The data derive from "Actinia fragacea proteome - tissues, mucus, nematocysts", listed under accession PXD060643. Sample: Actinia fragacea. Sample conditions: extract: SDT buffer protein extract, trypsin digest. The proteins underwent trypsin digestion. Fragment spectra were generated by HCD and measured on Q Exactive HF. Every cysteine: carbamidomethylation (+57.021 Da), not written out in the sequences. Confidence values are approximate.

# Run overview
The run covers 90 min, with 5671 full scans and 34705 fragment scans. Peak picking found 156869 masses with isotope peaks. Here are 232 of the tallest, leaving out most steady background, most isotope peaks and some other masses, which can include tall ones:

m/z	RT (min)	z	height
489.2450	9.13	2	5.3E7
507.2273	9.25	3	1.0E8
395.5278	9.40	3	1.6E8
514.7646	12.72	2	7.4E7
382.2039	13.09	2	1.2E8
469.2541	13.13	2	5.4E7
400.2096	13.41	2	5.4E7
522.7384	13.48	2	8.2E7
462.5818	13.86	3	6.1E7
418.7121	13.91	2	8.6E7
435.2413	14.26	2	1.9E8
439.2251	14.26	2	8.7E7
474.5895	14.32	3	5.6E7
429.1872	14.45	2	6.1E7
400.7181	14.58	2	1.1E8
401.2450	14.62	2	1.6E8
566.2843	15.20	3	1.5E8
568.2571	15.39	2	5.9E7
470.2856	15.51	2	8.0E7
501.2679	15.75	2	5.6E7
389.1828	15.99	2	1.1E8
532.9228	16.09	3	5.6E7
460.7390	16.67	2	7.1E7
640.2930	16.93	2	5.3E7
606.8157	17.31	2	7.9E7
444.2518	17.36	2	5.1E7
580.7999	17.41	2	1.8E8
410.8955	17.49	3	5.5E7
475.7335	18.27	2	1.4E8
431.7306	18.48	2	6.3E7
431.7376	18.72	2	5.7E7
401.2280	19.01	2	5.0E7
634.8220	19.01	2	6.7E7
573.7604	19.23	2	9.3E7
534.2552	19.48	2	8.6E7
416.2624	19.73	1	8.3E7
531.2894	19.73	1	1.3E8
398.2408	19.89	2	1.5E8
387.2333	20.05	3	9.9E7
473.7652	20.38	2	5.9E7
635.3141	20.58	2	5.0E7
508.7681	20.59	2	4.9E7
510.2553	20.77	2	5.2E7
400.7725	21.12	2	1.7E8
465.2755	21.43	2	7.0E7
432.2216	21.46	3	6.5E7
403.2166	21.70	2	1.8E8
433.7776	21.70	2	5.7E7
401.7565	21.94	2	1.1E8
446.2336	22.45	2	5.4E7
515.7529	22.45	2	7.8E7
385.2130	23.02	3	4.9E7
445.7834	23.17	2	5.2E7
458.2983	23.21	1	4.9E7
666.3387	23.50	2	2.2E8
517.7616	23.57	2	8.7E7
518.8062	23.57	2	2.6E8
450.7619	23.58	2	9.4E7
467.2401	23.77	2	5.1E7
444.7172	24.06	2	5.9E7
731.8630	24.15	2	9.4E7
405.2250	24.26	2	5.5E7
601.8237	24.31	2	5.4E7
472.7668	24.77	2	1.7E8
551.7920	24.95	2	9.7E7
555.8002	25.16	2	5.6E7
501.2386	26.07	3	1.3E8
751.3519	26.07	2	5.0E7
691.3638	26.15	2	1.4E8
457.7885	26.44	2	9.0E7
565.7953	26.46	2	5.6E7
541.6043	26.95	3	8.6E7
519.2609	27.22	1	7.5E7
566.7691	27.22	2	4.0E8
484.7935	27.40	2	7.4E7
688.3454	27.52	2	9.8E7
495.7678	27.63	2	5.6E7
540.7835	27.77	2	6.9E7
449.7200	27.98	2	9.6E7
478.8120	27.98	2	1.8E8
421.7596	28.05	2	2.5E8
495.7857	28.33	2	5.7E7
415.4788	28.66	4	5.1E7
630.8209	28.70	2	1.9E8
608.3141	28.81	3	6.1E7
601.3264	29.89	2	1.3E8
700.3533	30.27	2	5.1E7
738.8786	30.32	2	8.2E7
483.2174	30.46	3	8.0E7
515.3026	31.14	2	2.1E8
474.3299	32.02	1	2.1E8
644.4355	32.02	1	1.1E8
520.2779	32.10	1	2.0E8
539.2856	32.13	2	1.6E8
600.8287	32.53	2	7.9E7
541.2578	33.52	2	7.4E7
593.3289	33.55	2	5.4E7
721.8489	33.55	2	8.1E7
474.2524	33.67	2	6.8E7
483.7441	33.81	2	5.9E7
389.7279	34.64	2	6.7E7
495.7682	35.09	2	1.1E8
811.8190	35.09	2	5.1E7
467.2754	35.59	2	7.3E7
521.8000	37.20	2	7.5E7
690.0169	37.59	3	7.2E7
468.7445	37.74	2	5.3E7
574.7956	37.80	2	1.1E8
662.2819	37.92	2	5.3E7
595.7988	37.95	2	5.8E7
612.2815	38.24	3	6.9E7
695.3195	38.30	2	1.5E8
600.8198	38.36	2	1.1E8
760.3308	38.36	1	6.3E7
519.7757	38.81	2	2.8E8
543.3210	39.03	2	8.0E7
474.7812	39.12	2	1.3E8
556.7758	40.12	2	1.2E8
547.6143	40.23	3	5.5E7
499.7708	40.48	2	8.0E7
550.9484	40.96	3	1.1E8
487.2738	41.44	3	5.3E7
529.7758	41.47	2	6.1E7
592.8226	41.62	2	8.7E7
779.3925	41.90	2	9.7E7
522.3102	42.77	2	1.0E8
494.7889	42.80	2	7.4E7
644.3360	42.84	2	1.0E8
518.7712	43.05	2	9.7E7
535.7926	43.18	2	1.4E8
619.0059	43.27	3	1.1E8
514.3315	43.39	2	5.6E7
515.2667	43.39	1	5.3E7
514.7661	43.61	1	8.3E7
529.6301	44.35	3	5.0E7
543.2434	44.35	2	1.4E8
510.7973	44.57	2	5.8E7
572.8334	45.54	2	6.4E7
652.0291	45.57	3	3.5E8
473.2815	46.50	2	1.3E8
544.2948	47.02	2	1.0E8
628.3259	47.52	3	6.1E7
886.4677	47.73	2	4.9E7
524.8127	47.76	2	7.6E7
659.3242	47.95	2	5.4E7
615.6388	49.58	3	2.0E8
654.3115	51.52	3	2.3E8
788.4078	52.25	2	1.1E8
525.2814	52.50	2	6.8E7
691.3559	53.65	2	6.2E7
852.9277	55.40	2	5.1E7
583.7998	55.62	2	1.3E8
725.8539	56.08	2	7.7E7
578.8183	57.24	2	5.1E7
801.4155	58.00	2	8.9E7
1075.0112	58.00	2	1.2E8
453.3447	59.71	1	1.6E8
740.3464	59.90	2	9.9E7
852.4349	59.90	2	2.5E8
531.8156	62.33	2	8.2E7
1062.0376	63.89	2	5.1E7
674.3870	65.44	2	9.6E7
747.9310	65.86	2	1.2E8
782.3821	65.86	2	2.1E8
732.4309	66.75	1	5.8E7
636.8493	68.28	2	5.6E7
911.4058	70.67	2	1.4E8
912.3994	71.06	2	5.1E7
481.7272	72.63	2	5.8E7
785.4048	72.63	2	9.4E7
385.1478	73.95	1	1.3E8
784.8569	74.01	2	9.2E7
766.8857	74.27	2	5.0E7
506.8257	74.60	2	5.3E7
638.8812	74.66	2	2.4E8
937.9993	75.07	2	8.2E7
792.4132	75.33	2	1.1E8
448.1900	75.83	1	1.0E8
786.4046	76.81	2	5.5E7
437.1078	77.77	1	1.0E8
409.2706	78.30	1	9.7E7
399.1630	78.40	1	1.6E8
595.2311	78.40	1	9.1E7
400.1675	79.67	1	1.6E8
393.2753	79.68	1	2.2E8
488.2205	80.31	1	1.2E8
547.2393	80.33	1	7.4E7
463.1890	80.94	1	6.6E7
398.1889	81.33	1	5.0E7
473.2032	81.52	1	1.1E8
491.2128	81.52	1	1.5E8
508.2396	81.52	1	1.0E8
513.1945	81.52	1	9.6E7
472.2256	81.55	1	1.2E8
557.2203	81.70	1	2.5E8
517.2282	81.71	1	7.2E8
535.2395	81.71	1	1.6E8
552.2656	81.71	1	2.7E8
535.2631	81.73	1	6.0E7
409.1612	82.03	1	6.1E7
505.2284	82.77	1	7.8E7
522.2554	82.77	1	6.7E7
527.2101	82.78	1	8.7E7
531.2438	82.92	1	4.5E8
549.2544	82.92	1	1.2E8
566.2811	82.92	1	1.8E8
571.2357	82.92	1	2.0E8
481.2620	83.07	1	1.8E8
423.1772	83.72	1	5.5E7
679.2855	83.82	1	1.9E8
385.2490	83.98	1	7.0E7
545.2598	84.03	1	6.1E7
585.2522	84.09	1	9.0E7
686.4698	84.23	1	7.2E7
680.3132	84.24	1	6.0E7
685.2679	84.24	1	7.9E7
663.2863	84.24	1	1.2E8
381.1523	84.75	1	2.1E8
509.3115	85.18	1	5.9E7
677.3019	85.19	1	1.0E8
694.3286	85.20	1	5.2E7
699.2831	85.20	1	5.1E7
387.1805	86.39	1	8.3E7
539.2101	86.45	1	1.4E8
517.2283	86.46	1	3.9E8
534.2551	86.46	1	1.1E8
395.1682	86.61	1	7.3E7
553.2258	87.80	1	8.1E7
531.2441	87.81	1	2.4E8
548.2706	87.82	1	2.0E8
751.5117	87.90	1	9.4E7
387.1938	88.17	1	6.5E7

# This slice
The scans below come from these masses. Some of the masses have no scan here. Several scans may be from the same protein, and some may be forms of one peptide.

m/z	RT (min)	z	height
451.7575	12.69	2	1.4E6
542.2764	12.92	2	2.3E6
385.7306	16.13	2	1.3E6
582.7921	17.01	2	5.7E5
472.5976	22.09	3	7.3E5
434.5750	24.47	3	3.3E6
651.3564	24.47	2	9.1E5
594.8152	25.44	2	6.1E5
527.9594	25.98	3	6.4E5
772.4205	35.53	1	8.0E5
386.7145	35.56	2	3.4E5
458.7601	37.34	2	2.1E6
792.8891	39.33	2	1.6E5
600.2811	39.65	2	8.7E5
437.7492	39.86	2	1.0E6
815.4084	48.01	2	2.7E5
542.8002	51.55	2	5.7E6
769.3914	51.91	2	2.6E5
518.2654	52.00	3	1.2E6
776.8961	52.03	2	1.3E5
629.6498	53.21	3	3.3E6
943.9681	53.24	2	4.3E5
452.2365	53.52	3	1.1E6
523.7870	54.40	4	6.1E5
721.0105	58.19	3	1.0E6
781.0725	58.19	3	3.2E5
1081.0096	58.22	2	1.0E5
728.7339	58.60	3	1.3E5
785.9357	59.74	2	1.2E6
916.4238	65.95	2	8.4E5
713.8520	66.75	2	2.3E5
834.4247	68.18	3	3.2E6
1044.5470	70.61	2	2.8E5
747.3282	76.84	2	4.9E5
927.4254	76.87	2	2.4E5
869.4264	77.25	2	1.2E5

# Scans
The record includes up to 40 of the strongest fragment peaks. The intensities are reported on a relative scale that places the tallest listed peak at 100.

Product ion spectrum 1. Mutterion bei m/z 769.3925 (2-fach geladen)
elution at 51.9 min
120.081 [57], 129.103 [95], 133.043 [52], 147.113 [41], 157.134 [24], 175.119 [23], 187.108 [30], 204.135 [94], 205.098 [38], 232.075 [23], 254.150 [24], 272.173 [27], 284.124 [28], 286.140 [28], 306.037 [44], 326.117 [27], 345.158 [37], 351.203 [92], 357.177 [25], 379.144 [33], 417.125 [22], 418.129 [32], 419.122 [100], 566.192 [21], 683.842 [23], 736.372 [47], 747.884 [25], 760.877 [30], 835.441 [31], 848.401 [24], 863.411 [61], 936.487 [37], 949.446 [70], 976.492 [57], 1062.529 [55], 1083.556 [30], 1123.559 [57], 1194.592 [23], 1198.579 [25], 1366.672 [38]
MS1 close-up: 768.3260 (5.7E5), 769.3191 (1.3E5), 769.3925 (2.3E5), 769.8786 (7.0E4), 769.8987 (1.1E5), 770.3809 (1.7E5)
Possible sequences:
1) FGASLITADDSIEAK - 0.90
Source protein: SAP domain-containing ribonucleoprotein-like (LOC116306151, A0A6P8IY28, Actinia tenebrosa)
Fragment assignments:
m/z 147.113: y1
m/z 848.401: y8
m/z 949.446: y9
m/z 1062.529: y10
m/z 205.098: b2
m/z 129.103: y1-H2O
m/z 345.158: b4-H2O
m/z 760.877: parent-NH3++
m/z 120.081: imm(F)

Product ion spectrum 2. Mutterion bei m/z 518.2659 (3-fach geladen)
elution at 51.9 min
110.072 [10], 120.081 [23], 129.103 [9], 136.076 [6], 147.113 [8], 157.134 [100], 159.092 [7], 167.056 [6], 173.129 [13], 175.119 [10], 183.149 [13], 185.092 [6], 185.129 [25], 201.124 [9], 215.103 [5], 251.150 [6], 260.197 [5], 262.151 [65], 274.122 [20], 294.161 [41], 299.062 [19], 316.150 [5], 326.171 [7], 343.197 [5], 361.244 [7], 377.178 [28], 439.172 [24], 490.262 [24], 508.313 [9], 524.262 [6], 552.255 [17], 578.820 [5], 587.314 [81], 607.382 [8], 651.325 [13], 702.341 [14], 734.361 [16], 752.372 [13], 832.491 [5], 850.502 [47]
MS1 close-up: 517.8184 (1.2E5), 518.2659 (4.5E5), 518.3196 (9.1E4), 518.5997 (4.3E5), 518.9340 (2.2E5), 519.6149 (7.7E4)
Possible sequences:
1) WDHLVTVDPLDSR - 0.99
Source protein: glycogenin glucosyltransferase (LOC116291870, A0A6P8HJB6, Actinia tenebrosa)
Fragment assignments:
m/z 175.119: y1
m/z 262.151: y2
m/z 377.178: y3
m/z 490.262: y4
m/z 587.314: y5
m/z 294.161: y5++
m/z 702.341: y6
m/z 439.172: b3
m/z 552.255: b4
m/z 651.325: b5
m/z 752.372: b6
m/z 734.361: b6-H2O
m/z 274.122: a2
m/z 524.262: a4
m/z 173.129: VT-CO internal
m/z 201.124: VT internal
m/z 215.103: VD internal
m/z 251.150: HL internal
m/z 316.150: TVD internal
m/z 326.171: DPL internal
m/z 110.072: imm(H)
m/z 159.092: imm(W)

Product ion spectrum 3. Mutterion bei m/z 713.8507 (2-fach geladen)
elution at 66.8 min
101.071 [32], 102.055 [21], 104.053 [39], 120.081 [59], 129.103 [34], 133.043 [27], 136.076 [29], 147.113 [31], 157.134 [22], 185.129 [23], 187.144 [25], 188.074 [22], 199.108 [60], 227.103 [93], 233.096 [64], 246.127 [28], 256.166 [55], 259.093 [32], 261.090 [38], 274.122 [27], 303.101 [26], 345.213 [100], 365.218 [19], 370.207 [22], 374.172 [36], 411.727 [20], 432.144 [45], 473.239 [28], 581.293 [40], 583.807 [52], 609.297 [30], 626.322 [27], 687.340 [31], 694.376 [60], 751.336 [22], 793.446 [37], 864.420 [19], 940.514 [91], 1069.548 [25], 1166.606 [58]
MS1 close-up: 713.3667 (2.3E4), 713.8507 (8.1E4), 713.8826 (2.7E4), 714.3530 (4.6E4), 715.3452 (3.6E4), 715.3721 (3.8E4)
Possible sequences:
1) MEPEFVITDFAK - 0.99
Source protein: E1 ubiquitin-activating enzyme (LOC116294644, A0A6P8HP33, Actinia tenebrosa)
Fragment assignments:
m/z 147.113: y1
m/z 365.218: y3
m/z 581.293: y5
m/z 694.376: y6
m/z 793.446: y7
m/z 940.514: y8
m/z 1069.548: y9
m/z 1166.606: y10
m/z 583.807: y10++
m/z 261.090: b2
m/z 129.103: y1-H2O
m/z 233.096: a2
m/z 374.172: PEF internal
m/z 473.239: PEFV internal
m/z 102.055: imm(E)
m/z 104.053: imm(M)
m/z 120.081: imm(F)

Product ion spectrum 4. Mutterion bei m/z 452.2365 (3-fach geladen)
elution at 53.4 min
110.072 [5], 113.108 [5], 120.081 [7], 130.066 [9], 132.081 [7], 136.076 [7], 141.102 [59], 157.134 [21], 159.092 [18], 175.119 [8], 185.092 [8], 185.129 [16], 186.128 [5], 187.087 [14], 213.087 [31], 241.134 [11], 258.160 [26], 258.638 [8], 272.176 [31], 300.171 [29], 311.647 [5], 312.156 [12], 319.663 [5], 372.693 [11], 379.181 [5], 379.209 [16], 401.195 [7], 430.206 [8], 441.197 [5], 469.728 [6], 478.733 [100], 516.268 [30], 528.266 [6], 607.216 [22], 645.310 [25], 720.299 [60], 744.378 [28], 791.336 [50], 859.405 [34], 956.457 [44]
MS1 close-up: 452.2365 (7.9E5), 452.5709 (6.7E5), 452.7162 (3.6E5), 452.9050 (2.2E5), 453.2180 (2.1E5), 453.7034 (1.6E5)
Possible sequences:
1) IWVPDVEHGFR - 0.99
Source protein: Unconventional myosin-VI-like isoform X1 (LOC116306798, A0A6P8J413, Actinia tenebrosa)
Fragment assignments:
m/z 175.119: y1
m/z 379.209: y3
m/z 516.268: y4
m/z 258.638: y4++
m/z 645.310: y5
m/z 744.378: y6
m/z 372.693: y6++
m/z 859.405: y7
m/z 430.206: y7++
m/z 956.457: y8
m/z 478.733: y8++
m/z 528.266: y9++
m/z 300.171: b2
m/z 469.728: y8-H2O++
m/z 272.176: a2
m/z 185.092: PD-CO internal
m/z 213.087: PD internal
m/z 312.156: VPD internal
m/z 441.197: PDVE internal
m/z 110.072: imm(H)
m/z 120.081: imm(F)
m/z 159.092: imm(W)

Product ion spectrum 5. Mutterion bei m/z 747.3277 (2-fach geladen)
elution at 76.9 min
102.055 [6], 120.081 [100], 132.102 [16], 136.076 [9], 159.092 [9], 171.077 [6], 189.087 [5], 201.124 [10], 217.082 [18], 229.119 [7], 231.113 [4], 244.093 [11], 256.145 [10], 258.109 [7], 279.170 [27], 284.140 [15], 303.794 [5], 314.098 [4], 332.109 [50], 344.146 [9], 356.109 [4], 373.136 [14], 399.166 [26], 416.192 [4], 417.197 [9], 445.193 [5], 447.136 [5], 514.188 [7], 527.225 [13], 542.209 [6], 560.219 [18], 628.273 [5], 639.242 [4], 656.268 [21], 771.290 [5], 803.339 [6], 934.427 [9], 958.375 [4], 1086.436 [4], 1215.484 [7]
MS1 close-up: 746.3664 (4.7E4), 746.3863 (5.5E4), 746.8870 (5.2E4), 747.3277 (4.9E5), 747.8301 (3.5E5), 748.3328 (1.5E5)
Possible sequences:
1) TDDIDPWDQEFL - 0.99
Source protein: S-phase kinase-associated protein 1 (LOC116297636, A0A6P8I1V0, Actinia tenebrosa)
Fragment assignments:
m/z 132.102: y1
m/z 279.170: y2
m/z 934.427: y7
m/z 217.082: b2
m/z 332.109: b3
m/z 445.193: b4
m/z 560.219: b5
m/z 958.375: b8
m/z 1086.436: b9
m/z 1215.484: b10
m/z 314.098: b3-H2O
m/z 542.209: b5-H2O
m/z 189.087: a2
m/z 417.197: a4
m/z 201.124: DI-CO internal
m/z 229.119: DI internal
m/z 244.093: DQ internal
m/z 256.145: PW-CO internal
m/z 258.109: QE internal
m/z 284.140: PW internal
m/z 344.146: DDI internal
m/z 373.136: DQE internal
m/z 399.166: DPW internal
m/z 527.225: PWDQ internal
m/z 656.268: PWDQE internal
m/z 803.339: PWDQEF internal
m/z 102.055: imm(E)
m/z 120.081: imm(F)
m/z 159.092: imm(W)

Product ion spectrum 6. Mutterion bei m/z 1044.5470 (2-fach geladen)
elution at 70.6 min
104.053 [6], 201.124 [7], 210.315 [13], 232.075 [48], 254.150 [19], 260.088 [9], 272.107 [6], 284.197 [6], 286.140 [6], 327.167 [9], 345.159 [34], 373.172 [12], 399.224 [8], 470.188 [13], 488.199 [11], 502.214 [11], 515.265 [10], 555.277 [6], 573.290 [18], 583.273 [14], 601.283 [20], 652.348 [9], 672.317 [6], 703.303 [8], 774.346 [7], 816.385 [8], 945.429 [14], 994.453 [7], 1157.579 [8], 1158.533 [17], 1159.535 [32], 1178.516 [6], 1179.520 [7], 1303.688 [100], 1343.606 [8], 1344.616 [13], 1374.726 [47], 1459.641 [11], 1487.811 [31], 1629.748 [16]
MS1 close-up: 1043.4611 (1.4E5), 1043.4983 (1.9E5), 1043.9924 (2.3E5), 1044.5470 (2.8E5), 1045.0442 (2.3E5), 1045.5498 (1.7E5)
Possible sequences:
1) EVSDGIIAPGYNAEALEVLK - 0.60
2) something unlisted - 0.40
Source protein: Bifunctional purine biosynthesis protein ATIC (LOC116304669, A0A6P8ITK9, Actinia tenebrosa), if the peptide is right
Fragment assignments:
m/z 1303.688: y12
m/z 652.348: y12++
m/z 1374.726: y13
m/z 1487.811: y14
m/z 488.199: b5
m/z 601.283: b6
m/z 470.188: b5-H2O
m/z 583.273: b6-H2O
m/z 201.124: a2
m/z 573.290: a6
m/z 260.088: SDG internal
m/z 284.197: GII internal
m/z 286.140: DGI internal
m/z 373.172: SDGI internal
m/z 399.224: DGII internal

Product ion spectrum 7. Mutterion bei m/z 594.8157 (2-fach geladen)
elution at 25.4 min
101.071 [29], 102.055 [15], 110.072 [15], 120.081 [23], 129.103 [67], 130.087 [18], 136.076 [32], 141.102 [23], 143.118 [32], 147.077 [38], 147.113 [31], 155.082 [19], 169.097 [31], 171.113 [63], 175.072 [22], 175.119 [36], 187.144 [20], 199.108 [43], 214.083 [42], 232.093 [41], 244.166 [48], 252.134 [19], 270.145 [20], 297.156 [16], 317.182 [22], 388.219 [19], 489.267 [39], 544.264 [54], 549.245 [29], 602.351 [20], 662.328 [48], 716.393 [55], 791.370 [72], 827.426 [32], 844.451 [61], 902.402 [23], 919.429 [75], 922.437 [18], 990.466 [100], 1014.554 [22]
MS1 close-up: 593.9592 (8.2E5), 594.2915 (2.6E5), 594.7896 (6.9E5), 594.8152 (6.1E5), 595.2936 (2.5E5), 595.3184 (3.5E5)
Possible sequences:
1) SSGLQNLTGSPK - 0.99
Source protein: Acidic leucine-rich nuclear phosphoprotein 32 family member B-like (LOC116288169, A0A6P8HDY6, Actinia tenebrosa)
Fragment assignments:
m/z 147.113: y1
m/z 244.166: y2
m/z 388.219: y4
m/z 489.267: y5
m/z 602.351: y6
m/z 716.393: y7
m/z 844.451: y8
m/z 1014.554: y10
m/z 175.072: b2
m/z 232.093: b3
m/z 129.103: y1-H2O
m/z 130.087: y1-NH3
m/z 827.426: y8-NH3
m/z 214.083: b3-H2O
m/z 147.077: a2
m/z 101.071: imm(Q)

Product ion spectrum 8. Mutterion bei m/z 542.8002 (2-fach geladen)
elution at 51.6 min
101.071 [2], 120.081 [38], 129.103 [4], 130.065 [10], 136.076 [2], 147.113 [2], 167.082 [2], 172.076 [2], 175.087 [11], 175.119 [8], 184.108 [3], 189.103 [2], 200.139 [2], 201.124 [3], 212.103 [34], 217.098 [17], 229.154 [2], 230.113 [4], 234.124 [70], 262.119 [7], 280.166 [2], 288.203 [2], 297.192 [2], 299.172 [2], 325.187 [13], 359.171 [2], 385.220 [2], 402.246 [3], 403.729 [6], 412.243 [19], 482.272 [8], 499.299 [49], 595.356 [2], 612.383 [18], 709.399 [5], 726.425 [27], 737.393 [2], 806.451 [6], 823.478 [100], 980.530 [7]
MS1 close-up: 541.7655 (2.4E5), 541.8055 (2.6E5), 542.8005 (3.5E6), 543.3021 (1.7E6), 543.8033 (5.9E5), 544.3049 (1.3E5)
Possible sequences:
1) NFPNLPNLR - 0.99
Source protein: Acidic leucine-rich nuclear phosphoprotein 32 family member B-like (LOC116288169, A0A6P8HDY6, Actinia tenebrosa)
Fragment assignments:
m/z 175.119: y1
m/z 288.203: y2
m/z 402.246: y3
m/z 499.299: y4
m/z 612.383: y5
m/z 726.425: y6
m/z 823.478: y7
m/z 412.243: y7++
m/z 262.119: b2
m/z 359.171: b3
m/z 385.220: y3-NH3
m/z 482.272: y4-NH3
m/z 595.356: y5-NH3
m/z 709.399: y6-NH3
m/z 806.451: y7-NH3
m/z 403.729: y7-NH3++
m/z 234.124: a2
m/z 184.108: PN-CO internal
m/z 212.103: PN internal
m/z 325.187: PNL internal
m/z 120.081: imm(F)

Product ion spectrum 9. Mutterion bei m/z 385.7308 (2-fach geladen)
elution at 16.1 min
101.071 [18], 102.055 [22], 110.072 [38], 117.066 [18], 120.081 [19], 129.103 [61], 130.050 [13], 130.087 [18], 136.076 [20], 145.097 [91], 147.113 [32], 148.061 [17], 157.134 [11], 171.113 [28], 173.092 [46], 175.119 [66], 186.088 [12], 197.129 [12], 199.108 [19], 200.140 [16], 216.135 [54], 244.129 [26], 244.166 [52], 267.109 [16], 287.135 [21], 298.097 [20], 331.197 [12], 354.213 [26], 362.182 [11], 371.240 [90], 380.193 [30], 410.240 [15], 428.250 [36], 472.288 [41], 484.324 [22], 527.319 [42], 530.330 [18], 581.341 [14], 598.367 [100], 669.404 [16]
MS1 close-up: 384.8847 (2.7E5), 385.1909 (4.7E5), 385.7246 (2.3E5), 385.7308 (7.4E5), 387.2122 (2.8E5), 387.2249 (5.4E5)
Possible sequences:
1) TANIPVR - 0.99
Source protein: Bifunctional purine biosynthesis protein ATIC (LOC116304669, A0A6P8ITK9, Actinia tenebrosa)
Fragment assignments:
m/z 175.119: y1
m/z 371.240: y3
m/z 484.324: y4
m/z 598.367: y5
m/z 669.404: y6
m/z 173.092: b2
m/z 287.135: b3
m/z 354.213: y3-NH3
m/z 581.341: y5-NH3
m/z 145.097: a2

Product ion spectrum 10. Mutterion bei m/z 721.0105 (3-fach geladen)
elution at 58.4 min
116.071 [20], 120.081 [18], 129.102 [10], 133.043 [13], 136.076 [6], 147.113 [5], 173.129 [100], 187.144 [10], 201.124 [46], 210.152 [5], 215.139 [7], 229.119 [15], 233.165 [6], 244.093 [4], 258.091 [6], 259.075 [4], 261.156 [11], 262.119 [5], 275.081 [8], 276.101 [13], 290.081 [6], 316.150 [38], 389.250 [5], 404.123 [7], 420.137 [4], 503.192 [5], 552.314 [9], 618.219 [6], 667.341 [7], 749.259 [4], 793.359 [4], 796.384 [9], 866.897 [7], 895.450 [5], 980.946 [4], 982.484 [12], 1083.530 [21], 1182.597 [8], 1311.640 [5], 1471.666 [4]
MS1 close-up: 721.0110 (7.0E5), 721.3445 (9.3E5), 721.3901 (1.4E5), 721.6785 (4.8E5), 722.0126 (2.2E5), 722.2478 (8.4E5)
Possible sequences:
1) SLDLFNCEVTSVEDYKNK - 0.99
Source protein: Acidic leucine-rich nuclear phosphoprotein 32 family member B-like (LOC116288169, A0A6P8HDY6, Actinia tenebrosa)
Fragment assignments:
m/z 147.113: y1
m/z 261.156: y2
m/z 389.250: y3
m/z 552.314: y4
m/z 667.341: y5
m/z 796.384: y6
m/z 895.450: y7
m/z 982.484: y8
m/z 1083.530: y9
m/z 1182.597: y10
m/z 1311.640: y11
m/z 1471.666: y12
m/z 793.359: y13++
m/z 866.897: y14++
m/z 980.946: y16++
m/z 201.124: b2
m/z 316.150: b3
m/z 129.102: y1-H2O
m/z 173.129: a2
m/z 229.119: LD internal
m/z 262.119: FN internal
m/z 275.081: NC internal
m/z 290.081: CE internal
m/z 404.123: NCE internal
m/z 503.192: NCEV internal
m/z 120.081: imm(F)
m/z 133.043: imm(C(cam))
m/z 136.076: imm(Y)

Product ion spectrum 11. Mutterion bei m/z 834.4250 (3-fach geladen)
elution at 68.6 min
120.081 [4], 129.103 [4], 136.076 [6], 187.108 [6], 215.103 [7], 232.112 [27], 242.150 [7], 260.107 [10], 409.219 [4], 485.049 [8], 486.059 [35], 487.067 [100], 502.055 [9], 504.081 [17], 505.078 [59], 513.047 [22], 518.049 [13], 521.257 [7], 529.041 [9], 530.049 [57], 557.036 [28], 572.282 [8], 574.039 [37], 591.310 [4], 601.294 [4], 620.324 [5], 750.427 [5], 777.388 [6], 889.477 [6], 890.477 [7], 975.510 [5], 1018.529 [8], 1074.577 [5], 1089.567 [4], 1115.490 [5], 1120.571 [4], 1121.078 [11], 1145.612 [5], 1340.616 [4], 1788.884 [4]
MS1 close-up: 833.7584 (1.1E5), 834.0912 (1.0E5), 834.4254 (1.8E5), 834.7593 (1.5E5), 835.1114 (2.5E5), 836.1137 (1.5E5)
Possible sequences:
1) HSAIYPTESELQAVQNIVSASEK - 0.90
Source protein: Zinc finger RNA-binding protein-like (LOC116290562, A0A6P8HAJ9, Actinia tenebrosa)
Fragment assignments:
m/z 521.257: y5
m/z 620.324: y6
m/z 975.510: y9
m/z 1074.577: y10
m/z 1145.612: y11
m/z 409.219: b4
m/z 572.282: b5
m/z 1115.490: b10
m/z 129.103: y1-H2O
m/z 136.076: imm(Y)

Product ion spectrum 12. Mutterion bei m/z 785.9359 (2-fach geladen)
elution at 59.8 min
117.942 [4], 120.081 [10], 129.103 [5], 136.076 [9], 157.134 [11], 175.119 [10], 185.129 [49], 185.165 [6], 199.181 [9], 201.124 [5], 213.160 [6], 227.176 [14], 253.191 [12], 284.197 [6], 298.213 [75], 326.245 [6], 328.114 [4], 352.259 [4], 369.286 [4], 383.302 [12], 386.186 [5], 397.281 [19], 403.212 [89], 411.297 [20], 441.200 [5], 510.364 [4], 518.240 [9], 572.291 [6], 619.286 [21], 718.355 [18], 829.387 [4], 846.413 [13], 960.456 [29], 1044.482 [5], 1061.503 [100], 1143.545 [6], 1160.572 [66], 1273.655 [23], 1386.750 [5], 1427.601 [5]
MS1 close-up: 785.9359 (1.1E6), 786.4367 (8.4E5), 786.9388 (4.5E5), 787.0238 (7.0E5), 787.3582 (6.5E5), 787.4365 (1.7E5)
Possible sequences:
1) LALLVTNQVTDPMR - 0.99
Source protein: glycogenin glucosyltransferase (LOC116291870, A0A6P8HJB6, Actinia tenebrosa)
Fragment assignments:
m/z 175.119: y1
m/z 403.212: y3
m/z 518.240: y4
m/z 619.286: y5
m/z 718.355: y6
m/z 846.413: y7
m/z 960.456: y8
m/z 1061.503: y9
m/z 1160.572: y10
m/z 1273.655: y11
m/z 1386.750: y12
m/z 185.129: b2
m/z 298.213: b3
m/z 411.297: b4
m/z 510.364: b5
m/z 386.186: y3-NH3
m/z 829.387: y7-NH3
m/z 1044.482: y9-NH3
m/z 1143.545: y10-NH3
m/z 157.134: a2
m/z 383.302: a4
m/z 185.165: LV-CO internal
m/z 199.181: LL-CO internal
m/z 201.124: VT internal
m/z 213.160: LV internal
m/z 227.176: LL internal
m/z 326.245: LLV internal
m/z 397.281: ALLV internal

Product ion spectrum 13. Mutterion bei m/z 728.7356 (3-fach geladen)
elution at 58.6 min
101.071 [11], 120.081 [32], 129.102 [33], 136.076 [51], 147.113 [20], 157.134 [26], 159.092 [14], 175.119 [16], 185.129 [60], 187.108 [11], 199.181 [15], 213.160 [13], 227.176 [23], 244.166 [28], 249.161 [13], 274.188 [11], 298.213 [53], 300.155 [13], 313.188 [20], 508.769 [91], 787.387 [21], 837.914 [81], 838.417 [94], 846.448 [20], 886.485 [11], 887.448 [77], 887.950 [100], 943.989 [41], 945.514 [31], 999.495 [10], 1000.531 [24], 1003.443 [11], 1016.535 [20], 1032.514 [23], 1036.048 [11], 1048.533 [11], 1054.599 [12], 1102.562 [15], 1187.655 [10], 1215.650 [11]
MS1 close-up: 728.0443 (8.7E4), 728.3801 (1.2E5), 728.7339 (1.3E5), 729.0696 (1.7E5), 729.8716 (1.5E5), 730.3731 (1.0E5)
Against scan 12, the neutral mass is about 613.33 Da heavier. Recurring here: scan 12's b2, b3 and y1. Shifted by that mass: scan 12's y3 to 1016.535 (y8 here).
Possible sequences:
1) LALLVTNQVTDPMREQLSR - 0.90
Source protein: glycogenin glucosyltransferase (LOC116291870, A0A6P8HJB6, Actinia tenebrosa)
Fragment assignments:
m/z 175.119: y1
m/z 1016.535: y8
m/z 508.769: y8++
m/z 787.387: y13++
m/z 837.914: y14++
m/z 887.448: y15++
m/z 943.989: y16++
m/z 1000.531: y17++
m/z 1036.048: y18++
m/z 185.129: b2
m/z 298.213: b3
m/z 999.495: y8-NH3
m/z 157.134: a2
m/z 199.181: LL-CO internal
m/z 213.160: LV internal
m/z 227.176: LL internal
m/z 101.071: imm(Q)
m/z 838.417: y14++ isotope
m/z 887.950: y15++ isotope

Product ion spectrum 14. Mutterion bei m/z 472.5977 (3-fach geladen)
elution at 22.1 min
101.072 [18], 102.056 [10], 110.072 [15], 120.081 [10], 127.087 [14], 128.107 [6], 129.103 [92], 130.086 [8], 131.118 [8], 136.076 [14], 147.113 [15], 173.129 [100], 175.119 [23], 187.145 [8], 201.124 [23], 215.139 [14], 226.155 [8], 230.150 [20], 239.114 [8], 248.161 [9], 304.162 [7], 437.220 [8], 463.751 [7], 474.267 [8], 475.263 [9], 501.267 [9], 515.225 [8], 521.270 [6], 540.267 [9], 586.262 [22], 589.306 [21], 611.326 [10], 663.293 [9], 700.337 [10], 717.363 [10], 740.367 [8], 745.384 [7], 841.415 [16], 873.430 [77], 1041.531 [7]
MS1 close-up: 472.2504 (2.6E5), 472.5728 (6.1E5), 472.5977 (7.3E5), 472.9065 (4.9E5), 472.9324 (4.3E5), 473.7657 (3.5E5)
Possible sequences:
1) TVITKPLTEEER - 0.99
Source protein: SAP domain-containing ribonucleoprotein-like (LOC116306151, A0A6P8IY28, Actinia tenebrosa)
Fragment assignments:
m/z 175.119: y1
m/z 304.162: y2
m/z 663.293: y5
m/z 873.430: y7
m/z 437.220: y7++
m/z 501.267: y8++
m/z 201.124: b2
m/z 173.129: a2
m/z 102.056: imm(E)
Another precursor seems to contribute: HTFEALQNSNVR (3+, m/z 472.57): b2 239.114, y4 475.263, b4 515.225, b5 586.262, y5 589.306, y6 717.363

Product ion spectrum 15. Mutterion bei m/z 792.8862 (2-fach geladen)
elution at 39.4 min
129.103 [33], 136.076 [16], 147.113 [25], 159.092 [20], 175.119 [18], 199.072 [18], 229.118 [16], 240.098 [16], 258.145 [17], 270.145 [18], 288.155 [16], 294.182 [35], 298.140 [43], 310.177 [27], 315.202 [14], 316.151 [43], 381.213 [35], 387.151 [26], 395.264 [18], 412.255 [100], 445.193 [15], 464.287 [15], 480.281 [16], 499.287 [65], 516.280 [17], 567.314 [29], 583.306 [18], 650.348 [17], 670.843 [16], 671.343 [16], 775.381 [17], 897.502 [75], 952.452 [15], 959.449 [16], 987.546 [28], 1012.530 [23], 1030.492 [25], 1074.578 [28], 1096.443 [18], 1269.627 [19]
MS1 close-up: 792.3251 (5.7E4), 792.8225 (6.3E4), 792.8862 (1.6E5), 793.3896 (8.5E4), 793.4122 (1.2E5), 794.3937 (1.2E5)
Possible sequences:
1) [+42.0106]-SSVEQDPSTISPPAK - 0.90
Source protein: E1 ubiquitin-activating enzyme (LOC116294644, A0A6P8HP33, Actinia tenebrosa)
Fragment assignments:
m/z 147.113: y1
m/z 315.202: y3
m/z 412.255: y4
m/z 499.287: y5
m/z 897.502: y9
m/z 1012.530: y10
m/z 1269.627: y12
m/z 316.151: b3
m/z 445.193: b4
m/z 129.103: y1-H2O
m/z 199.072: b2-H2O
m/z 298.140: b3-H2O
m/z 288.155: a3
m/z 229.118: VE internal
m/z 583.306: PSTISP internal

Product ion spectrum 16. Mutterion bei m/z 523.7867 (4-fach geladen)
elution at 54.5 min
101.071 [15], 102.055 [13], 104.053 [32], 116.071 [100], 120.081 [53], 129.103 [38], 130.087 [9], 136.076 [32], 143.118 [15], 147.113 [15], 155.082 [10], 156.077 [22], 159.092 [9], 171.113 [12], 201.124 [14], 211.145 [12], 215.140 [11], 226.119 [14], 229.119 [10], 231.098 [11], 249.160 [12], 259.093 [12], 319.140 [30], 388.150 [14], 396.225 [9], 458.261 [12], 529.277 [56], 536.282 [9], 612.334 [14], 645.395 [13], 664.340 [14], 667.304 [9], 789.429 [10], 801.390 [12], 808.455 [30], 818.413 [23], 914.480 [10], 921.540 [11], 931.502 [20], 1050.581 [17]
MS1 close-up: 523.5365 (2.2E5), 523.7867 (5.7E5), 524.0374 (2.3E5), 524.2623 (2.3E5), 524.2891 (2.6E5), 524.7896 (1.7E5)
Possible sequences:
1) TDKLPGMQAVEIYEQIKK picked at isotope +1 - 0.90
Source protein: E1 ubiquitin-activating enzyme (LOC116294644, A0A6P8HP33, Actinia tenebrosa)
Fragment assignments:
m/z 147.113: y1
m/z 645.395: y5
m/z 808.455: y6
m/z 921.540: y7
m/z 1050.581: y8
m/z 458.261: b4
m/z 612.334: b6
m/z 129.103: y1-H2O
m/z 130.087: y1-NH3
m/z 101.071: imm(Q)
m/z 102.055: imm(E)
m/z 104.053: imm(M)
m/z 136.076: imm(Y)

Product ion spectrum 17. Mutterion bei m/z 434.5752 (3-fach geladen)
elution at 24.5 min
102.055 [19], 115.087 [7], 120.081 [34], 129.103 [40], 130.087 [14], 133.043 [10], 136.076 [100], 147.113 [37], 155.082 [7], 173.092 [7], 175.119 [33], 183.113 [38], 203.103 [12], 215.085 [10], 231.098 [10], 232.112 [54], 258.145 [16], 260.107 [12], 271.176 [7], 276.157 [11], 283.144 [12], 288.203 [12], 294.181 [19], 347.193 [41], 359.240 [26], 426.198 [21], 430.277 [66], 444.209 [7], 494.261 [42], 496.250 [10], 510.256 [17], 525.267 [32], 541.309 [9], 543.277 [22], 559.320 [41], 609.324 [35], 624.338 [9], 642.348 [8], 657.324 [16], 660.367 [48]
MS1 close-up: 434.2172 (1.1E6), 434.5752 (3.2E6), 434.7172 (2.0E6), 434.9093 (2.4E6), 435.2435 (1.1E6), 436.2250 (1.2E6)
Possible sequences:
1) EAKDVVTEAAIR - 0.99
Source protein: Receptor expression-enhancing protein (LOC116307496, A0A6P8J6W4, Actinia tenebrosa)
Fragment assignments:
m/z 175.119: y1
m/z 288.203: y2
m/z 359.240: y3
m/z 430.277: y4
m/z 559.320: y5
m/z 660.367: y6
m/z 444.209: b4
m/z 543.277: b5
m/z 642.348: b6
m/z 271.176: y2-NH3
m/z 541.309: y5-H2O
m/z 426.198: b4-H2O
m/z 525.267: b5-H2O
m/z 624.338: b6-H2O
m/z 102.055: a1
m/z 173.092: a2

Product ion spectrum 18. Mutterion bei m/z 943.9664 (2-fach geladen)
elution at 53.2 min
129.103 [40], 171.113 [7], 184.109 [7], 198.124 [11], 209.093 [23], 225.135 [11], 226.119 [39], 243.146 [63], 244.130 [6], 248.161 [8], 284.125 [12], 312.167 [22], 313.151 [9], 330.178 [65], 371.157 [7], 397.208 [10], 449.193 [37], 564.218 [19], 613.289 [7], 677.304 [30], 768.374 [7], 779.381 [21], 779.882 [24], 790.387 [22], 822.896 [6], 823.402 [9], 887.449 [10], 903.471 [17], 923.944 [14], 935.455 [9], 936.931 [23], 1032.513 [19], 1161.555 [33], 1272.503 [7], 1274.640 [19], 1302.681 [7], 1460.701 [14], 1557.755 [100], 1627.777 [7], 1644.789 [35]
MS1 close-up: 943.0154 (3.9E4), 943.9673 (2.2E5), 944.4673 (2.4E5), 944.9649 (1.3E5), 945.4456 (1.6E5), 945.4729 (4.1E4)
Possible sequences:
1) NKSPGEIEELILDNCR - 0.99
Source protein: Acidic leucine-rich nuclear phosphoprotein 32 family member B-like (LOC116288169, A0A6P8HDY6, Actinia tenebrosa)
Fragment assignments:
m/z 449.193: y3
m/z 564.218: y4
m/z 677.304: y5
m/z 790.387: y6
m/z 903.471: y7
m/z 1032.513: y8
m/z 1161.555: y9
m/z 1274.640: y10
m/z 1460.701: y12
m/z 1557.755: y13
m/z 779.381: y13++
m/z 1644.789: y14
m/z 822.896: y14++
m/z 243.146: b2
m/z 330.178: b3
m/z 613.289: b6
m/z 225.135: b2-H2O
m/z 226.119: b2-NH3
m/z 312.167: b3-H2O
m/z 313.151: b3-NH3
m/z 935.455: parent-NH3++
m/z 284.125: PGE internal
m/z 371.157: SPGE internal
m/z 397.208: PGEI internal
m/z 779.882: y13++ isotope
m/z 823.402: y14++ isotope

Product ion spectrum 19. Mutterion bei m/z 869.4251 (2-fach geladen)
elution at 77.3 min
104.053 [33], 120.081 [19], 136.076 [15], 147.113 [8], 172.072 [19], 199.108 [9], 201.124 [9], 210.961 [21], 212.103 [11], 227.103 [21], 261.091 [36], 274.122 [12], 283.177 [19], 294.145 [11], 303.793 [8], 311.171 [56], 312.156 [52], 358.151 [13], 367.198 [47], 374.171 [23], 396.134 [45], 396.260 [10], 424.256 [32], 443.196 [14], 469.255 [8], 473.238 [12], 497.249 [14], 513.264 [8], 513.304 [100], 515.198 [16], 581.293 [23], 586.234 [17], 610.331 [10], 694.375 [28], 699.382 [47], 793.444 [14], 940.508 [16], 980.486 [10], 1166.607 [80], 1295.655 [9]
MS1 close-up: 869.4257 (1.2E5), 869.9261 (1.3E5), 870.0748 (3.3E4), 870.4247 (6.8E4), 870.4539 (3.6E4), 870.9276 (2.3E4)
Compared with scan 3, the neutral mass is about 311.15 Da heavier. Shared peaks include that scan's y1, y5, y6, y7, y8 and y10.
Possible sequences:
1) [-17.0265]-QSLMEPEFVITDFAK - 0.99
Source protein: E1 ubiquitin-activating enzyme (LOC116294644, A0A6P8HP33, Actinia tenebrosa)
Fragment assignments:
m/z 147.113: y1
m/z 581.293: y5
m/z 694.375: y6
m/z 793.444: y7
m/z 940.508: y8
m/z 1166.607: y10
m/z 1295.655: y11
m/z 312.156: b3
m/z 443.196: b4
m/z 201.124: y2-NH3
m/z 294.145: b3-H2O
m/z 374.171: LME internal
m/z 473.238: PEFV internal
m/z 104.053: imm(M)
m/z 120.081: imm(F)

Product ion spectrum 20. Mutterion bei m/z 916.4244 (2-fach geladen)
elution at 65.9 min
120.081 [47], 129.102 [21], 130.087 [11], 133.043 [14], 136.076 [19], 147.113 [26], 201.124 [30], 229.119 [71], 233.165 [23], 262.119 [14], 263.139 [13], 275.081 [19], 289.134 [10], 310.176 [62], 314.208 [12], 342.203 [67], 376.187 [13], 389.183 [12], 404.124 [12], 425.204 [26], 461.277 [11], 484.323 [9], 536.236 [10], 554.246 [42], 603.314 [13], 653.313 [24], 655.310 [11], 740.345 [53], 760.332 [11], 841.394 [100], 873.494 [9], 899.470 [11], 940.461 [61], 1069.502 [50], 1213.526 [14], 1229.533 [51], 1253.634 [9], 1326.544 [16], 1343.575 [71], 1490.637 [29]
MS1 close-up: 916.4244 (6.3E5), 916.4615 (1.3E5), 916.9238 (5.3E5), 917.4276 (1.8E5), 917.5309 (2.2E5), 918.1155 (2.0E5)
Possible sequences:
1) LDLFNCEVTSVEDYK - 0.99
Source protein: Acidic leucine-rich nuclear phosphoprotein 32 family member B-like (LOC116288169, A0A6P8HDY6, Actinia tenebrosa)
Fragment assignments:
m/z 147.113: y1
m/z 310.176: y2
m/z 425.204: y3
m/z 554.246: y4
m/z 653.313: y5
m/z 740.345: y6
m/z 841.394: y7
m/z 940.461: y8
m/z 1069.502: y9
m/z 1229.533: y10
m/z 1343.575: y11
m/z 1490.637: y12
m/z 229.119: b2
m/z 342.203: b3
m/z 603.314: b5
m/z 129.102: y1-H2O
m/z 130.087: y1-NH3
m/z 536.236: y4-H2O
m/z 1326.544: y11-NH3
m/z 201.124: a2
m/z 314.208: a3
m/z 262.119: FN internal
m/z 275.081: NC internal
m/z 376.187: DLF internal
m/z 404.124: NCE internal
m/z 120.081: imm(F)
m/z 133.043: imm(C(cam))
m/z 136.076: imm(Y)

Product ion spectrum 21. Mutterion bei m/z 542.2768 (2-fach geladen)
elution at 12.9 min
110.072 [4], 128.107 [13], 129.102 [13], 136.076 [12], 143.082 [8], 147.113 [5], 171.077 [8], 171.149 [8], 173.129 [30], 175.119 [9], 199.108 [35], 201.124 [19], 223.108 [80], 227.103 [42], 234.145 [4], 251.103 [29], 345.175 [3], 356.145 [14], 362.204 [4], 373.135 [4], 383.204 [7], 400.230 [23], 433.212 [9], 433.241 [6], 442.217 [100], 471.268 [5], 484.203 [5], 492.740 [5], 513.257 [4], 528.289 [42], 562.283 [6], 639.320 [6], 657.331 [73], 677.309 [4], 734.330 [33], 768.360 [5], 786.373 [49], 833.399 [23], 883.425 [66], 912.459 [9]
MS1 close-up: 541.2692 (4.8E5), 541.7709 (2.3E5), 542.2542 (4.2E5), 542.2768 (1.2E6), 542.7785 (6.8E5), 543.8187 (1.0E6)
Possible sequences:
1) VTPEEGAPQR - 0.99
Source protein: Unconventional myosin-VI-like isoform X1 (LOC116306798, A0A6P8J413, Actinia tenebrosa)
Fragment assignments:
m/z 175.119: y1
m/z 400.230: y3
m/z 471.268: y4
m/z 528.289: y5
m/z 657.331: y6
m/z 786.373: y7
m/z 883.425: y8
m/z 442.217: y8++
m/z 492.740: y9++
m/z 201.124: b2
m/z 383.204: y3-NH3
m/z 639.320: y6-H2O
m/z 768.360: y7-H2O
m/z 433.212: y8-H2O++
m/z 173.129: a2
m/z 199.108: TP internal
m/z 227.103: PE internal
m/z 356.145: PEE internal
m/z 484.203: PEEGA internal

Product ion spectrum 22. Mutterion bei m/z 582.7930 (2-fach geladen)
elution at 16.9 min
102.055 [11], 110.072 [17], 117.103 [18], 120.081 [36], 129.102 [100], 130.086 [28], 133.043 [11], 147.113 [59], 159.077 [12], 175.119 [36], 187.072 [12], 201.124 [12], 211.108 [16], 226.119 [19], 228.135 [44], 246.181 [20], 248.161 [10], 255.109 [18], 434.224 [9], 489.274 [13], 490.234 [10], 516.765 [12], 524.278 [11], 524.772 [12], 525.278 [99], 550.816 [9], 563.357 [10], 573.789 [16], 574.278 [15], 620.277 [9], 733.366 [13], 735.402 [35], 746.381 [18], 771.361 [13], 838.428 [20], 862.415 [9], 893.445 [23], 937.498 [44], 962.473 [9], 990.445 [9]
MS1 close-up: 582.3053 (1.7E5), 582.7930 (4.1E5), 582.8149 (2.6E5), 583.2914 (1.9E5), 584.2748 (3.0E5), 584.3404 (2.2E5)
Possible sequences:
1) DRFSNIQER - 0.99
Source protein: glycogenin glucosyltransferase (LOC116291870, A0A6P8HJB6, Actinia tenebrosa)
Fragment assignments:
m/z 175.119: y1
m/z 746.381: y6
m/z 893.445: y7
m/z 525.278: y8++
m/z 620.277: b5
m/z 733.366: b6
m/z 516.765: y8-NH3++
m/z 255.109: b2-NH3
m/z 573.789: parent-H2O++
m/z 574.278: parent-NH3++
m/z 102.055: imm(E)
m/z 120.081: imm(F)

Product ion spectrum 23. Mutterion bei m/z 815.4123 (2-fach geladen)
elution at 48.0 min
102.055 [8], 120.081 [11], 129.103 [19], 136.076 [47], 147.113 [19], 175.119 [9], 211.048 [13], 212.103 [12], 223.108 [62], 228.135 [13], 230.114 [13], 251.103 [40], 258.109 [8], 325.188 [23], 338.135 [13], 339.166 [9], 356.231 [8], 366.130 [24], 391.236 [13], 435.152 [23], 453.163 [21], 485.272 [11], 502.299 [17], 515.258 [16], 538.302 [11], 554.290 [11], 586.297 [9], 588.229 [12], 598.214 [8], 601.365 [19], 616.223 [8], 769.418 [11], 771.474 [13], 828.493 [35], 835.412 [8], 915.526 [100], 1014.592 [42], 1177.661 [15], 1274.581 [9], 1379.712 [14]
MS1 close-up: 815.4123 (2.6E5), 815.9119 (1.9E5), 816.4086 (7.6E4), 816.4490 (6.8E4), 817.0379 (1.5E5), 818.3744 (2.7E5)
Possible sequences:
1) SYSDYVSGGIVQQVK - 0.99
Source protein: E1 ubiquitin-activating enzyme (LOC116294644, A0A6P8HP33, Actinia tenebrosa)
Fragment assignments:
m/z 147.113: y1
m/z 502.299: y4
m/z 601.365: y5
m/z 771.474: y7
m/z 828.493: y8
m/z 915.526: y9
m/z 1014.592: y10
m/z 1177.661: y11
m/z 1379.712: y13
m/z 251.103: b2
m/z 338.135: b3
m/z 453.163: b4
m/z 616.223: b5
m/z 129.103: y1-H2O
m/z 356.231: y3-H2O
m/z 485.272: y4-NH3
m/z 435.152: b4-H2O
m/z 598.214: b5-H2O
m/z 223.108: a2
m/z 588.229: a5
m/z 228.135: VQ internal
m/z 366.130: YSD internal
m/z 136.076: imm(Y)

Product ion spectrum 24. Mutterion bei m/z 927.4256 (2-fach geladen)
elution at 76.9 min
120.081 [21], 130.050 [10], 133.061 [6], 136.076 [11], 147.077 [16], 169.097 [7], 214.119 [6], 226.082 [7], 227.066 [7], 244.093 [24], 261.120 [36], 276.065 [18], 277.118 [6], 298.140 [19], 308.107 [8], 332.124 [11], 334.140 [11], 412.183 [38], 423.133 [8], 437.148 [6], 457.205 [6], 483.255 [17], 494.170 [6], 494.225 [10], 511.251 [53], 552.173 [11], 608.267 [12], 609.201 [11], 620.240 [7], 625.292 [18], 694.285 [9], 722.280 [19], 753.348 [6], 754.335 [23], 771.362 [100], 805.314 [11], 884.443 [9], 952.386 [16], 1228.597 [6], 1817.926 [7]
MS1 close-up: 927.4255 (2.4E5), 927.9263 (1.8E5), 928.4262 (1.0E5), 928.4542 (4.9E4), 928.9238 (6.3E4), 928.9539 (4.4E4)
Possible sequences:
1) DCFEGLFTIPAENVNQ - 0.99
Source protein: E1 ubiquitin-activating enzyme (LOC116294644, A0A6P8HP33, Actinia tenebrosa)
Fragment assignments:
m/z 147.077: y1
m/z 261.120: y2
m/z 771.362: y7
m/z 884.443: y8
m/z 276.065: b2
m/z 423.133: b3
m/z 552.173: b4
m/z 609.201: b5
m/z 722.280: b6
m/z 130.050: y1-NH3
m/z 244.093: y2-NH3
m/z 457.205: y4-NH3
m/z 753.348: y7-H2O
m/z 754.335: y7-NH3
m/z 952.386: b8-H2O
m/z 694.285: a6
m/z 169.097: PA internal
m/z 214.119: NV internal
m/z 277.118: FE internal
m/z 298.140: PAE internal
m/z 308.107: CF internal
m/z 334.140: FEG internal
m/z 412.183: PAEN internal
m/z 437.148: CFE internal
m/z 494.170: CFEG internal
m/z 511.251: PAENV internal
m/z 625.292: PAENVN internal
m/z 120.081: imm(F)

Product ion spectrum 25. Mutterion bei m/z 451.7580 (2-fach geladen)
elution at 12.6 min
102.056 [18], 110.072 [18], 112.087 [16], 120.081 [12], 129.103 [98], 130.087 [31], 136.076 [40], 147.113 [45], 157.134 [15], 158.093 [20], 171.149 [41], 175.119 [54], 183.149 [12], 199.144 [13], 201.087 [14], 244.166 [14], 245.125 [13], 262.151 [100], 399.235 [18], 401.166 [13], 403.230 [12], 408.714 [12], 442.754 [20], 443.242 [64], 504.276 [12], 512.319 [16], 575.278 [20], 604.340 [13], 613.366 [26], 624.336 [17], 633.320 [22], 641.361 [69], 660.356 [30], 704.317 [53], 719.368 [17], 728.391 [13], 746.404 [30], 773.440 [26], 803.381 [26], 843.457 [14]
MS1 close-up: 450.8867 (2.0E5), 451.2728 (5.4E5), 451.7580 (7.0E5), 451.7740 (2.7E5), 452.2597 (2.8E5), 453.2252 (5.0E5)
Possible sequences:
1) RIELESR - 0.99
Source protein: Acidic leucine-rich nuclear phosphoprotein 32 family member B-like (LOC116288169, A0A6P8HDY6, Actinia tenebrosa)
Fragment assignments:
m/z 175.119: y1
m/z 262.151: y2
m/z 504.276: y4
m/z 633.320: y5
m/z 746.404: y6
m/z 399.235: b3
m/z 512.319: b4
m/z 641.361: b5
m/z 728.391: b6
m/z 158.093: y1-NH3
m/z 245.125: y2-NH3
m/z 624.336: b5-NH3
m/z 613.366: a5
m/z 442.754: parent-H2O++
m/z 443.242: parent-NH3++
m/z 102.056: imm(E)
m/z 112.087: imm(R-NH3)

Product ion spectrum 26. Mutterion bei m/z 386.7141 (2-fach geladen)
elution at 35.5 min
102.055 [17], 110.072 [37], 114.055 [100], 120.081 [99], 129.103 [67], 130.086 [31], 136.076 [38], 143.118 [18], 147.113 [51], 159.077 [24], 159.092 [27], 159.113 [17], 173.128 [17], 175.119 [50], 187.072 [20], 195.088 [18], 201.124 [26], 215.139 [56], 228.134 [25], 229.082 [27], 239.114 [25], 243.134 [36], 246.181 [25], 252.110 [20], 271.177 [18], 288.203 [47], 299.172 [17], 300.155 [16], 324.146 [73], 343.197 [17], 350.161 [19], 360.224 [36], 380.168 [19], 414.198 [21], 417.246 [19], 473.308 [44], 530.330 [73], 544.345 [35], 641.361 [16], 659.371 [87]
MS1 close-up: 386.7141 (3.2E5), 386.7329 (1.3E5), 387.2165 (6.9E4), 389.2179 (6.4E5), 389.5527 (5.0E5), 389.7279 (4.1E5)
Possible sequences:
1) [+42.0106]-ADALNVK - 0.99
Source protein: SAP domain-containing ribonucleoprotein-like (LOC116306151, A0A6P8IY28, Actinia tenebrosa)
Fragment assignments:
m/z 147.113: y1
m/z 246.181: y2
m/z 360.224: y3
m/z 473.308: y4
m/z 544.345: y5
m/z 659.371: y6
m/z 114.055: b1
m/z 229.082: b2
m/z 129.103: y1-H2O
m/z 130.086: y1-NH3
m/z 343.197: y3-NH3
m/z 641.361: y6-H2O
m/z 299.172: ALN internal
m/z 300.155: DAL internal
m/z 414.198: DALN internal

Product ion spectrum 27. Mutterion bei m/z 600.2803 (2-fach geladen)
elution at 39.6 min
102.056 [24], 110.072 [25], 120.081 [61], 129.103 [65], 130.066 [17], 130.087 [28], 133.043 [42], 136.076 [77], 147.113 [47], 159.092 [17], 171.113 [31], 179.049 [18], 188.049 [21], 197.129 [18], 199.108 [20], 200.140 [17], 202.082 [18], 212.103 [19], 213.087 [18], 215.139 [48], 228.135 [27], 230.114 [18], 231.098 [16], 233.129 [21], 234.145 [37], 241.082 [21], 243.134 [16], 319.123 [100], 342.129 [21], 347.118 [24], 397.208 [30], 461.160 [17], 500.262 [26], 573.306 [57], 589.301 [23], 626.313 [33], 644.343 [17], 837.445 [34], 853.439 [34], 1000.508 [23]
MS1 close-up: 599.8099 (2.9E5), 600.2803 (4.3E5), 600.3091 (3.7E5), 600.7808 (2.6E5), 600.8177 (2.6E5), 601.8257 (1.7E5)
Possible sequences:
1) CWNLTQYSK - 0.99
Source protein: glycogenin glucosyltransferase (LOC116291870, A0A6P8HJB6, Actinia tenebrosa)
Fragment assignments:
m/z 147.113: y1
m/z 234.145: y2
m/z 397.208: y3
m/z 626.313: y5
m/z 853.439: y7
m/z 347.118: b2
m/z 461.160: b3
m/z 129.103: y1-H2O
m/z 130.087: y1-NH3
m/z 133.043: a1
m/z 319.123: a2
m/z 136.076: imm(Y)
m/z 159.092: imm(W)

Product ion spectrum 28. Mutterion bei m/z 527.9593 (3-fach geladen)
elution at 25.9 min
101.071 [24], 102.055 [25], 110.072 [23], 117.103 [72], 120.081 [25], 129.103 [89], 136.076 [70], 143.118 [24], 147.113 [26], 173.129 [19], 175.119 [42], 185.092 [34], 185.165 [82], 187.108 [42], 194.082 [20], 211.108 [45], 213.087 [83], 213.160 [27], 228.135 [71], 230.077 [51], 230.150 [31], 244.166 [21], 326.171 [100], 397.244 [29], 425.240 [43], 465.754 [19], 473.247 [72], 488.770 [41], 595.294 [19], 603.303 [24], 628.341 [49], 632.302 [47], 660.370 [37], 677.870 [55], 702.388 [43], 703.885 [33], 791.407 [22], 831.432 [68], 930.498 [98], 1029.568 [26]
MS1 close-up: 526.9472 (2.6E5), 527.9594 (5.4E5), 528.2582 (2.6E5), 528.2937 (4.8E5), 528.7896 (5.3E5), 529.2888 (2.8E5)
Possible sequences:
1) VQPDLVVETKPSNR - 0.99
Source protein: Zinc finger RNA-binding protein-like (LOC116290562, A0A6P8HAJ9, Actinia tenebrosa)
Fragment assignments:
m/z 175.119: y1
m/z 473.247: y4
m/z 702.388: y6
m/z 831.432: y7
m/z 930.498: y8
m/z 465.754: y8++
m/z 1029.568: y9
m/z 677.870: y12++
m/z 228.135: b2
m/z 211.108: b2-NH3
m/z 326.171: PDL internal
m/z 425.240: PDLV internal
m/z 101.071: imm(Q)
m/z 102.055: imm(E)

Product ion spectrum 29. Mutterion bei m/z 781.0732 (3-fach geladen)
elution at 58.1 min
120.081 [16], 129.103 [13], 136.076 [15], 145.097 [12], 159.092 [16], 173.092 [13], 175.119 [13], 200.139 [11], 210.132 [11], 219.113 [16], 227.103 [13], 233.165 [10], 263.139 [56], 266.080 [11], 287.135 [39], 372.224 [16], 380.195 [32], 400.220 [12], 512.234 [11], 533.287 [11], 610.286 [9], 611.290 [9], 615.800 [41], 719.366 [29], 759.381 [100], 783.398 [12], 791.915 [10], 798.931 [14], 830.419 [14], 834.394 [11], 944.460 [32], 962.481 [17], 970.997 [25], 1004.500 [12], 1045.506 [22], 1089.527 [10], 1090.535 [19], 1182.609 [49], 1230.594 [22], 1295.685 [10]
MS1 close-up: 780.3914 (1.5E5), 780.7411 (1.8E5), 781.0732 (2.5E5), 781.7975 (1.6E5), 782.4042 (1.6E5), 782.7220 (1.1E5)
Possible sequences:
1) TANIPVRDVSEITNAPEMLGGR picked at isotope +1 - 0.90
Source protein: Bifunctional purine biosynthesis protein ATIC (LOC116304669, A0A6P8ITK9, Actinia tenebrosa)
Fragment assignments:
m/z 175.119: y1
m/z 533.287: y5
m/z 759.381: y7
m/z 380.195: y7++
m/z 830.419: y8
m/z 944.460: y9
m/z 1045.506: y10
m/z 970.997: y18++
m/z 173.092: b2
m/z 287.135: b3
m/z 400.220: b4
m/z 1182.609: b11
m/z 1295.685: b12
m/z 962.481: y18-NH3++
m/z 145.097: a2
m/z 372.224: a4
m/z 227.103: PE internal

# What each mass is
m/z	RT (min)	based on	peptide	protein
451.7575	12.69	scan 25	RIELESR	Acidic leucine-rich nuclear phosphoprotein 32 family member B-like (A0A6P8HDY6)
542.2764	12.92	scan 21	VTPEEGAPQR	Unconventional myosin-VI-like isoform X1 (A0A6P8J413)
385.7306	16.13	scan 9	TANIPVR	Bifunctional purine biosynthesis protein ATIC (A0A6P8ITK9)
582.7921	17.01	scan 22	DRFSNIQER	glycogenin glucosyltransferase (A0A6P8HJB6)
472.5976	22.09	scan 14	TVITKPLTEEER	SAP domain-containing ribonucleoprotein-like (A0A6P8IY28)
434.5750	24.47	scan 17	EAKDVVTEAAIR	Receptor expression-enhancing protein (A0A6P8J6W4)
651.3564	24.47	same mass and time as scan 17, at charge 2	EAKDVVTEAAIR	Receptor expression-enhancing protein (A0A6P8J6W4)
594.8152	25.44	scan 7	SSGLQNLTGSPK	Acidic leucine-rich nuclear phosphoprotein 32 family member B-like (A0A6P8HDY6)
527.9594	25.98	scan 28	VQPDLVVETKPSNR	Zinc finger RNA-binding protein-like (A0A6P8HAJ9)
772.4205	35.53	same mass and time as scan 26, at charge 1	[+42.0106]-ADALNVK	SAP domain-containing ribonucleoprotein-like (A0A6P8IY28)
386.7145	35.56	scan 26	[+42.0106]-ADALNVK	SAP domain-containing ribonucleoprotein-like (A0A6P8IY28)
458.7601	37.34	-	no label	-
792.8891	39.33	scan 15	[+42.0106]-SSVEQDPSTISPPAK	E1 ubiquitin-activating enzyme (A0A6P8HP33)
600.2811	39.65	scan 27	CWNLTQYSK	glycogenin glucosyltransferase (A0A6P8HJB6)
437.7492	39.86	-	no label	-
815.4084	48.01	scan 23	SYSDYVSGGIVQQVK	E1 ubiquitin-activating enzyme (A0A6P8HP33)
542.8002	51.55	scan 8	NFPNLPNLR	Acidic leucine-rich nuclear phosphoprotein 32 family member B-like (A0A6P8HDY6)
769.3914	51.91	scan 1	FGASLITADDSIEAK	SAP domain-containing ribonucleoprotein-like (A0A6P8IY28)
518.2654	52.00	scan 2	WDHLVTVDPLDSR	glycogenin glucosyltransferase (A0A6P8HJB6)
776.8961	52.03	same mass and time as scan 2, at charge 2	WDHLVTVDPLDSR	glycogenin glucosyltransferase (A0A6P8HJB6)
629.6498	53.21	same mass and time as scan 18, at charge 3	NKSPGEIEELILDNCR	Acidic leucine-rich nuclear phosphoprotein 32 family member B-like (A0A6P8HDY6)
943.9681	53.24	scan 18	NKSPGEIEELILDNCR	Acidic leucine-rich nuclear phosphoprotein 32 family member B-like (A0A6P8HDY6)
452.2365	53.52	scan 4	IWVPDVEHGFR	Unconventional myosin-VI-like isoform X1 (A0A6P8J413)
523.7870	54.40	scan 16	TDKLPGMQAVEIYEQIKK picked at isotope +1	E1 ubiquitin-activating enzyme (A0A6P8HP33)
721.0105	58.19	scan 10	SLDLFNCEVTSVEDYKNK	Acidic leucine-rich nuclear phosphoprotein 32 family member B-like (A0A6P8HDY6)
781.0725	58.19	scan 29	TANIPVRDVSEITNAPEMLGGR picked at isotope +1	Bifunctional purine biosynthesis protein ATIC (A0A6P8ITK9)
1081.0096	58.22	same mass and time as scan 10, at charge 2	SLDLFNCEVTSVEDYKNK	Acidic leucine-rich nuclear phosphoprotein 32 family member B-like (A0A6P8HDY6)
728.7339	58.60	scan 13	LALLVTNQVTDPMREQLSR	glycogenin glucosyltransferase (A0A6P8HJB6)
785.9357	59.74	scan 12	LALLVTNQVTDPMR	glycogenin glucosyltransferase (A0A6P8HJB6)
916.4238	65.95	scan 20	LDLFNCEVTSVEDYK	Acidic leucine-rich nuclear phosphoprotein 32 family member B-like (A0A6P8HDY6)
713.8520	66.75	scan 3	MEPEFVITDFAK	E1 ubiquitin-activating enzyme (A0A6P8HP33)
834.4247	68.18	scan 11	HSAIYPTESELQAVQNIVSASEK	Zinc finger RNA-binding protein-like (A0A6P8HAJ9)
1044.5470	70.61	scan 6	EVSDGIIAPGYNAEALEVLK (uncertain)	Bifunctional purine biosynthesis protein ATIC (A0A6P8ITK9), if the peptide is right
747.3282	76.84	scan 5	TDDIDPWDQEFL	S-phase kinase-associated protein 1 (A0A6P8I1V0)
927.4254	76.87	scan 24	DCFEGLFTIPAENVNQ	E1 ubiquitin-activating enzyme (A0A6P8HP33)
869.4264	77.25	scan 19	[-17.0265]-QSLMEPEFVITDFAK	E1 ubiquitin-activating enzyme (A0A6P8HP33)

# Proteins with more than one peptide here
- Scans 1, 14 and 26: 3 peptides of SAP domain-containing ribonucleoprotein-like (LOC116306151, A0A6P8IY28, Actinia tenebrosa). These scans cover residues 2-8, 128-139 and 212-226 of its 236 residues.
- Scans 2, 12, 13, 22 and 27: 5 peptides of glycogenin glucosyltransferase (LOC116291870, A0A6P8HJB6, Actinia tenebrosa). These scans cover residues 40-58, 60-72, 94-102 and 418-426 of its 446 residues.
- Scans 3, 15, 16, 19, 23 and 24: 6 peptides of E1 ubiquitin-activating enzyme (LOC116294644, A0A6P8HP33, Actinia tenebrosa). These scans cover residues 2-16, 288-302, 314-328, 653-668 and 679-696 of its 1063 residues.
- Scans 4 and 21: 2 peptides of Unconventional myosin-VI-like isoform X1 (LOC116306798, A0A6P8J413, Actinia tenebrosa). These scans cover residues 7-17 and 1094-1103 of its 1242 residues.
- Scans 7, 8, 10, 18, 20 and 25: 6 peptides of Acidic leucine-rich nuclear phosphoprotein 32 family member B-like (LOC116288169, A0A6P8HDY6, Actinia tenebrosa). These scans cover residues 4-26, 55-63, 73-84 and 112-129 of its 299 residues.
- Scans 9 and 29: 2 peptides of Bifunctional purine biosynthesis protein ATIC (LOC116304669, A0A6P8ITK9, Actinia tenebrosa). These scans cover residues 47-68 of its 597 residues. Scan 6 may belong here too.
- Scans 11 and 28: 2 peptides of Zinc finger RNA-binding protein-like (LOC116290562, A0A6P8HAJ9, Actinia tenebrosa). These scans cover residues 537-550 and 659-681 of its 1055 residues.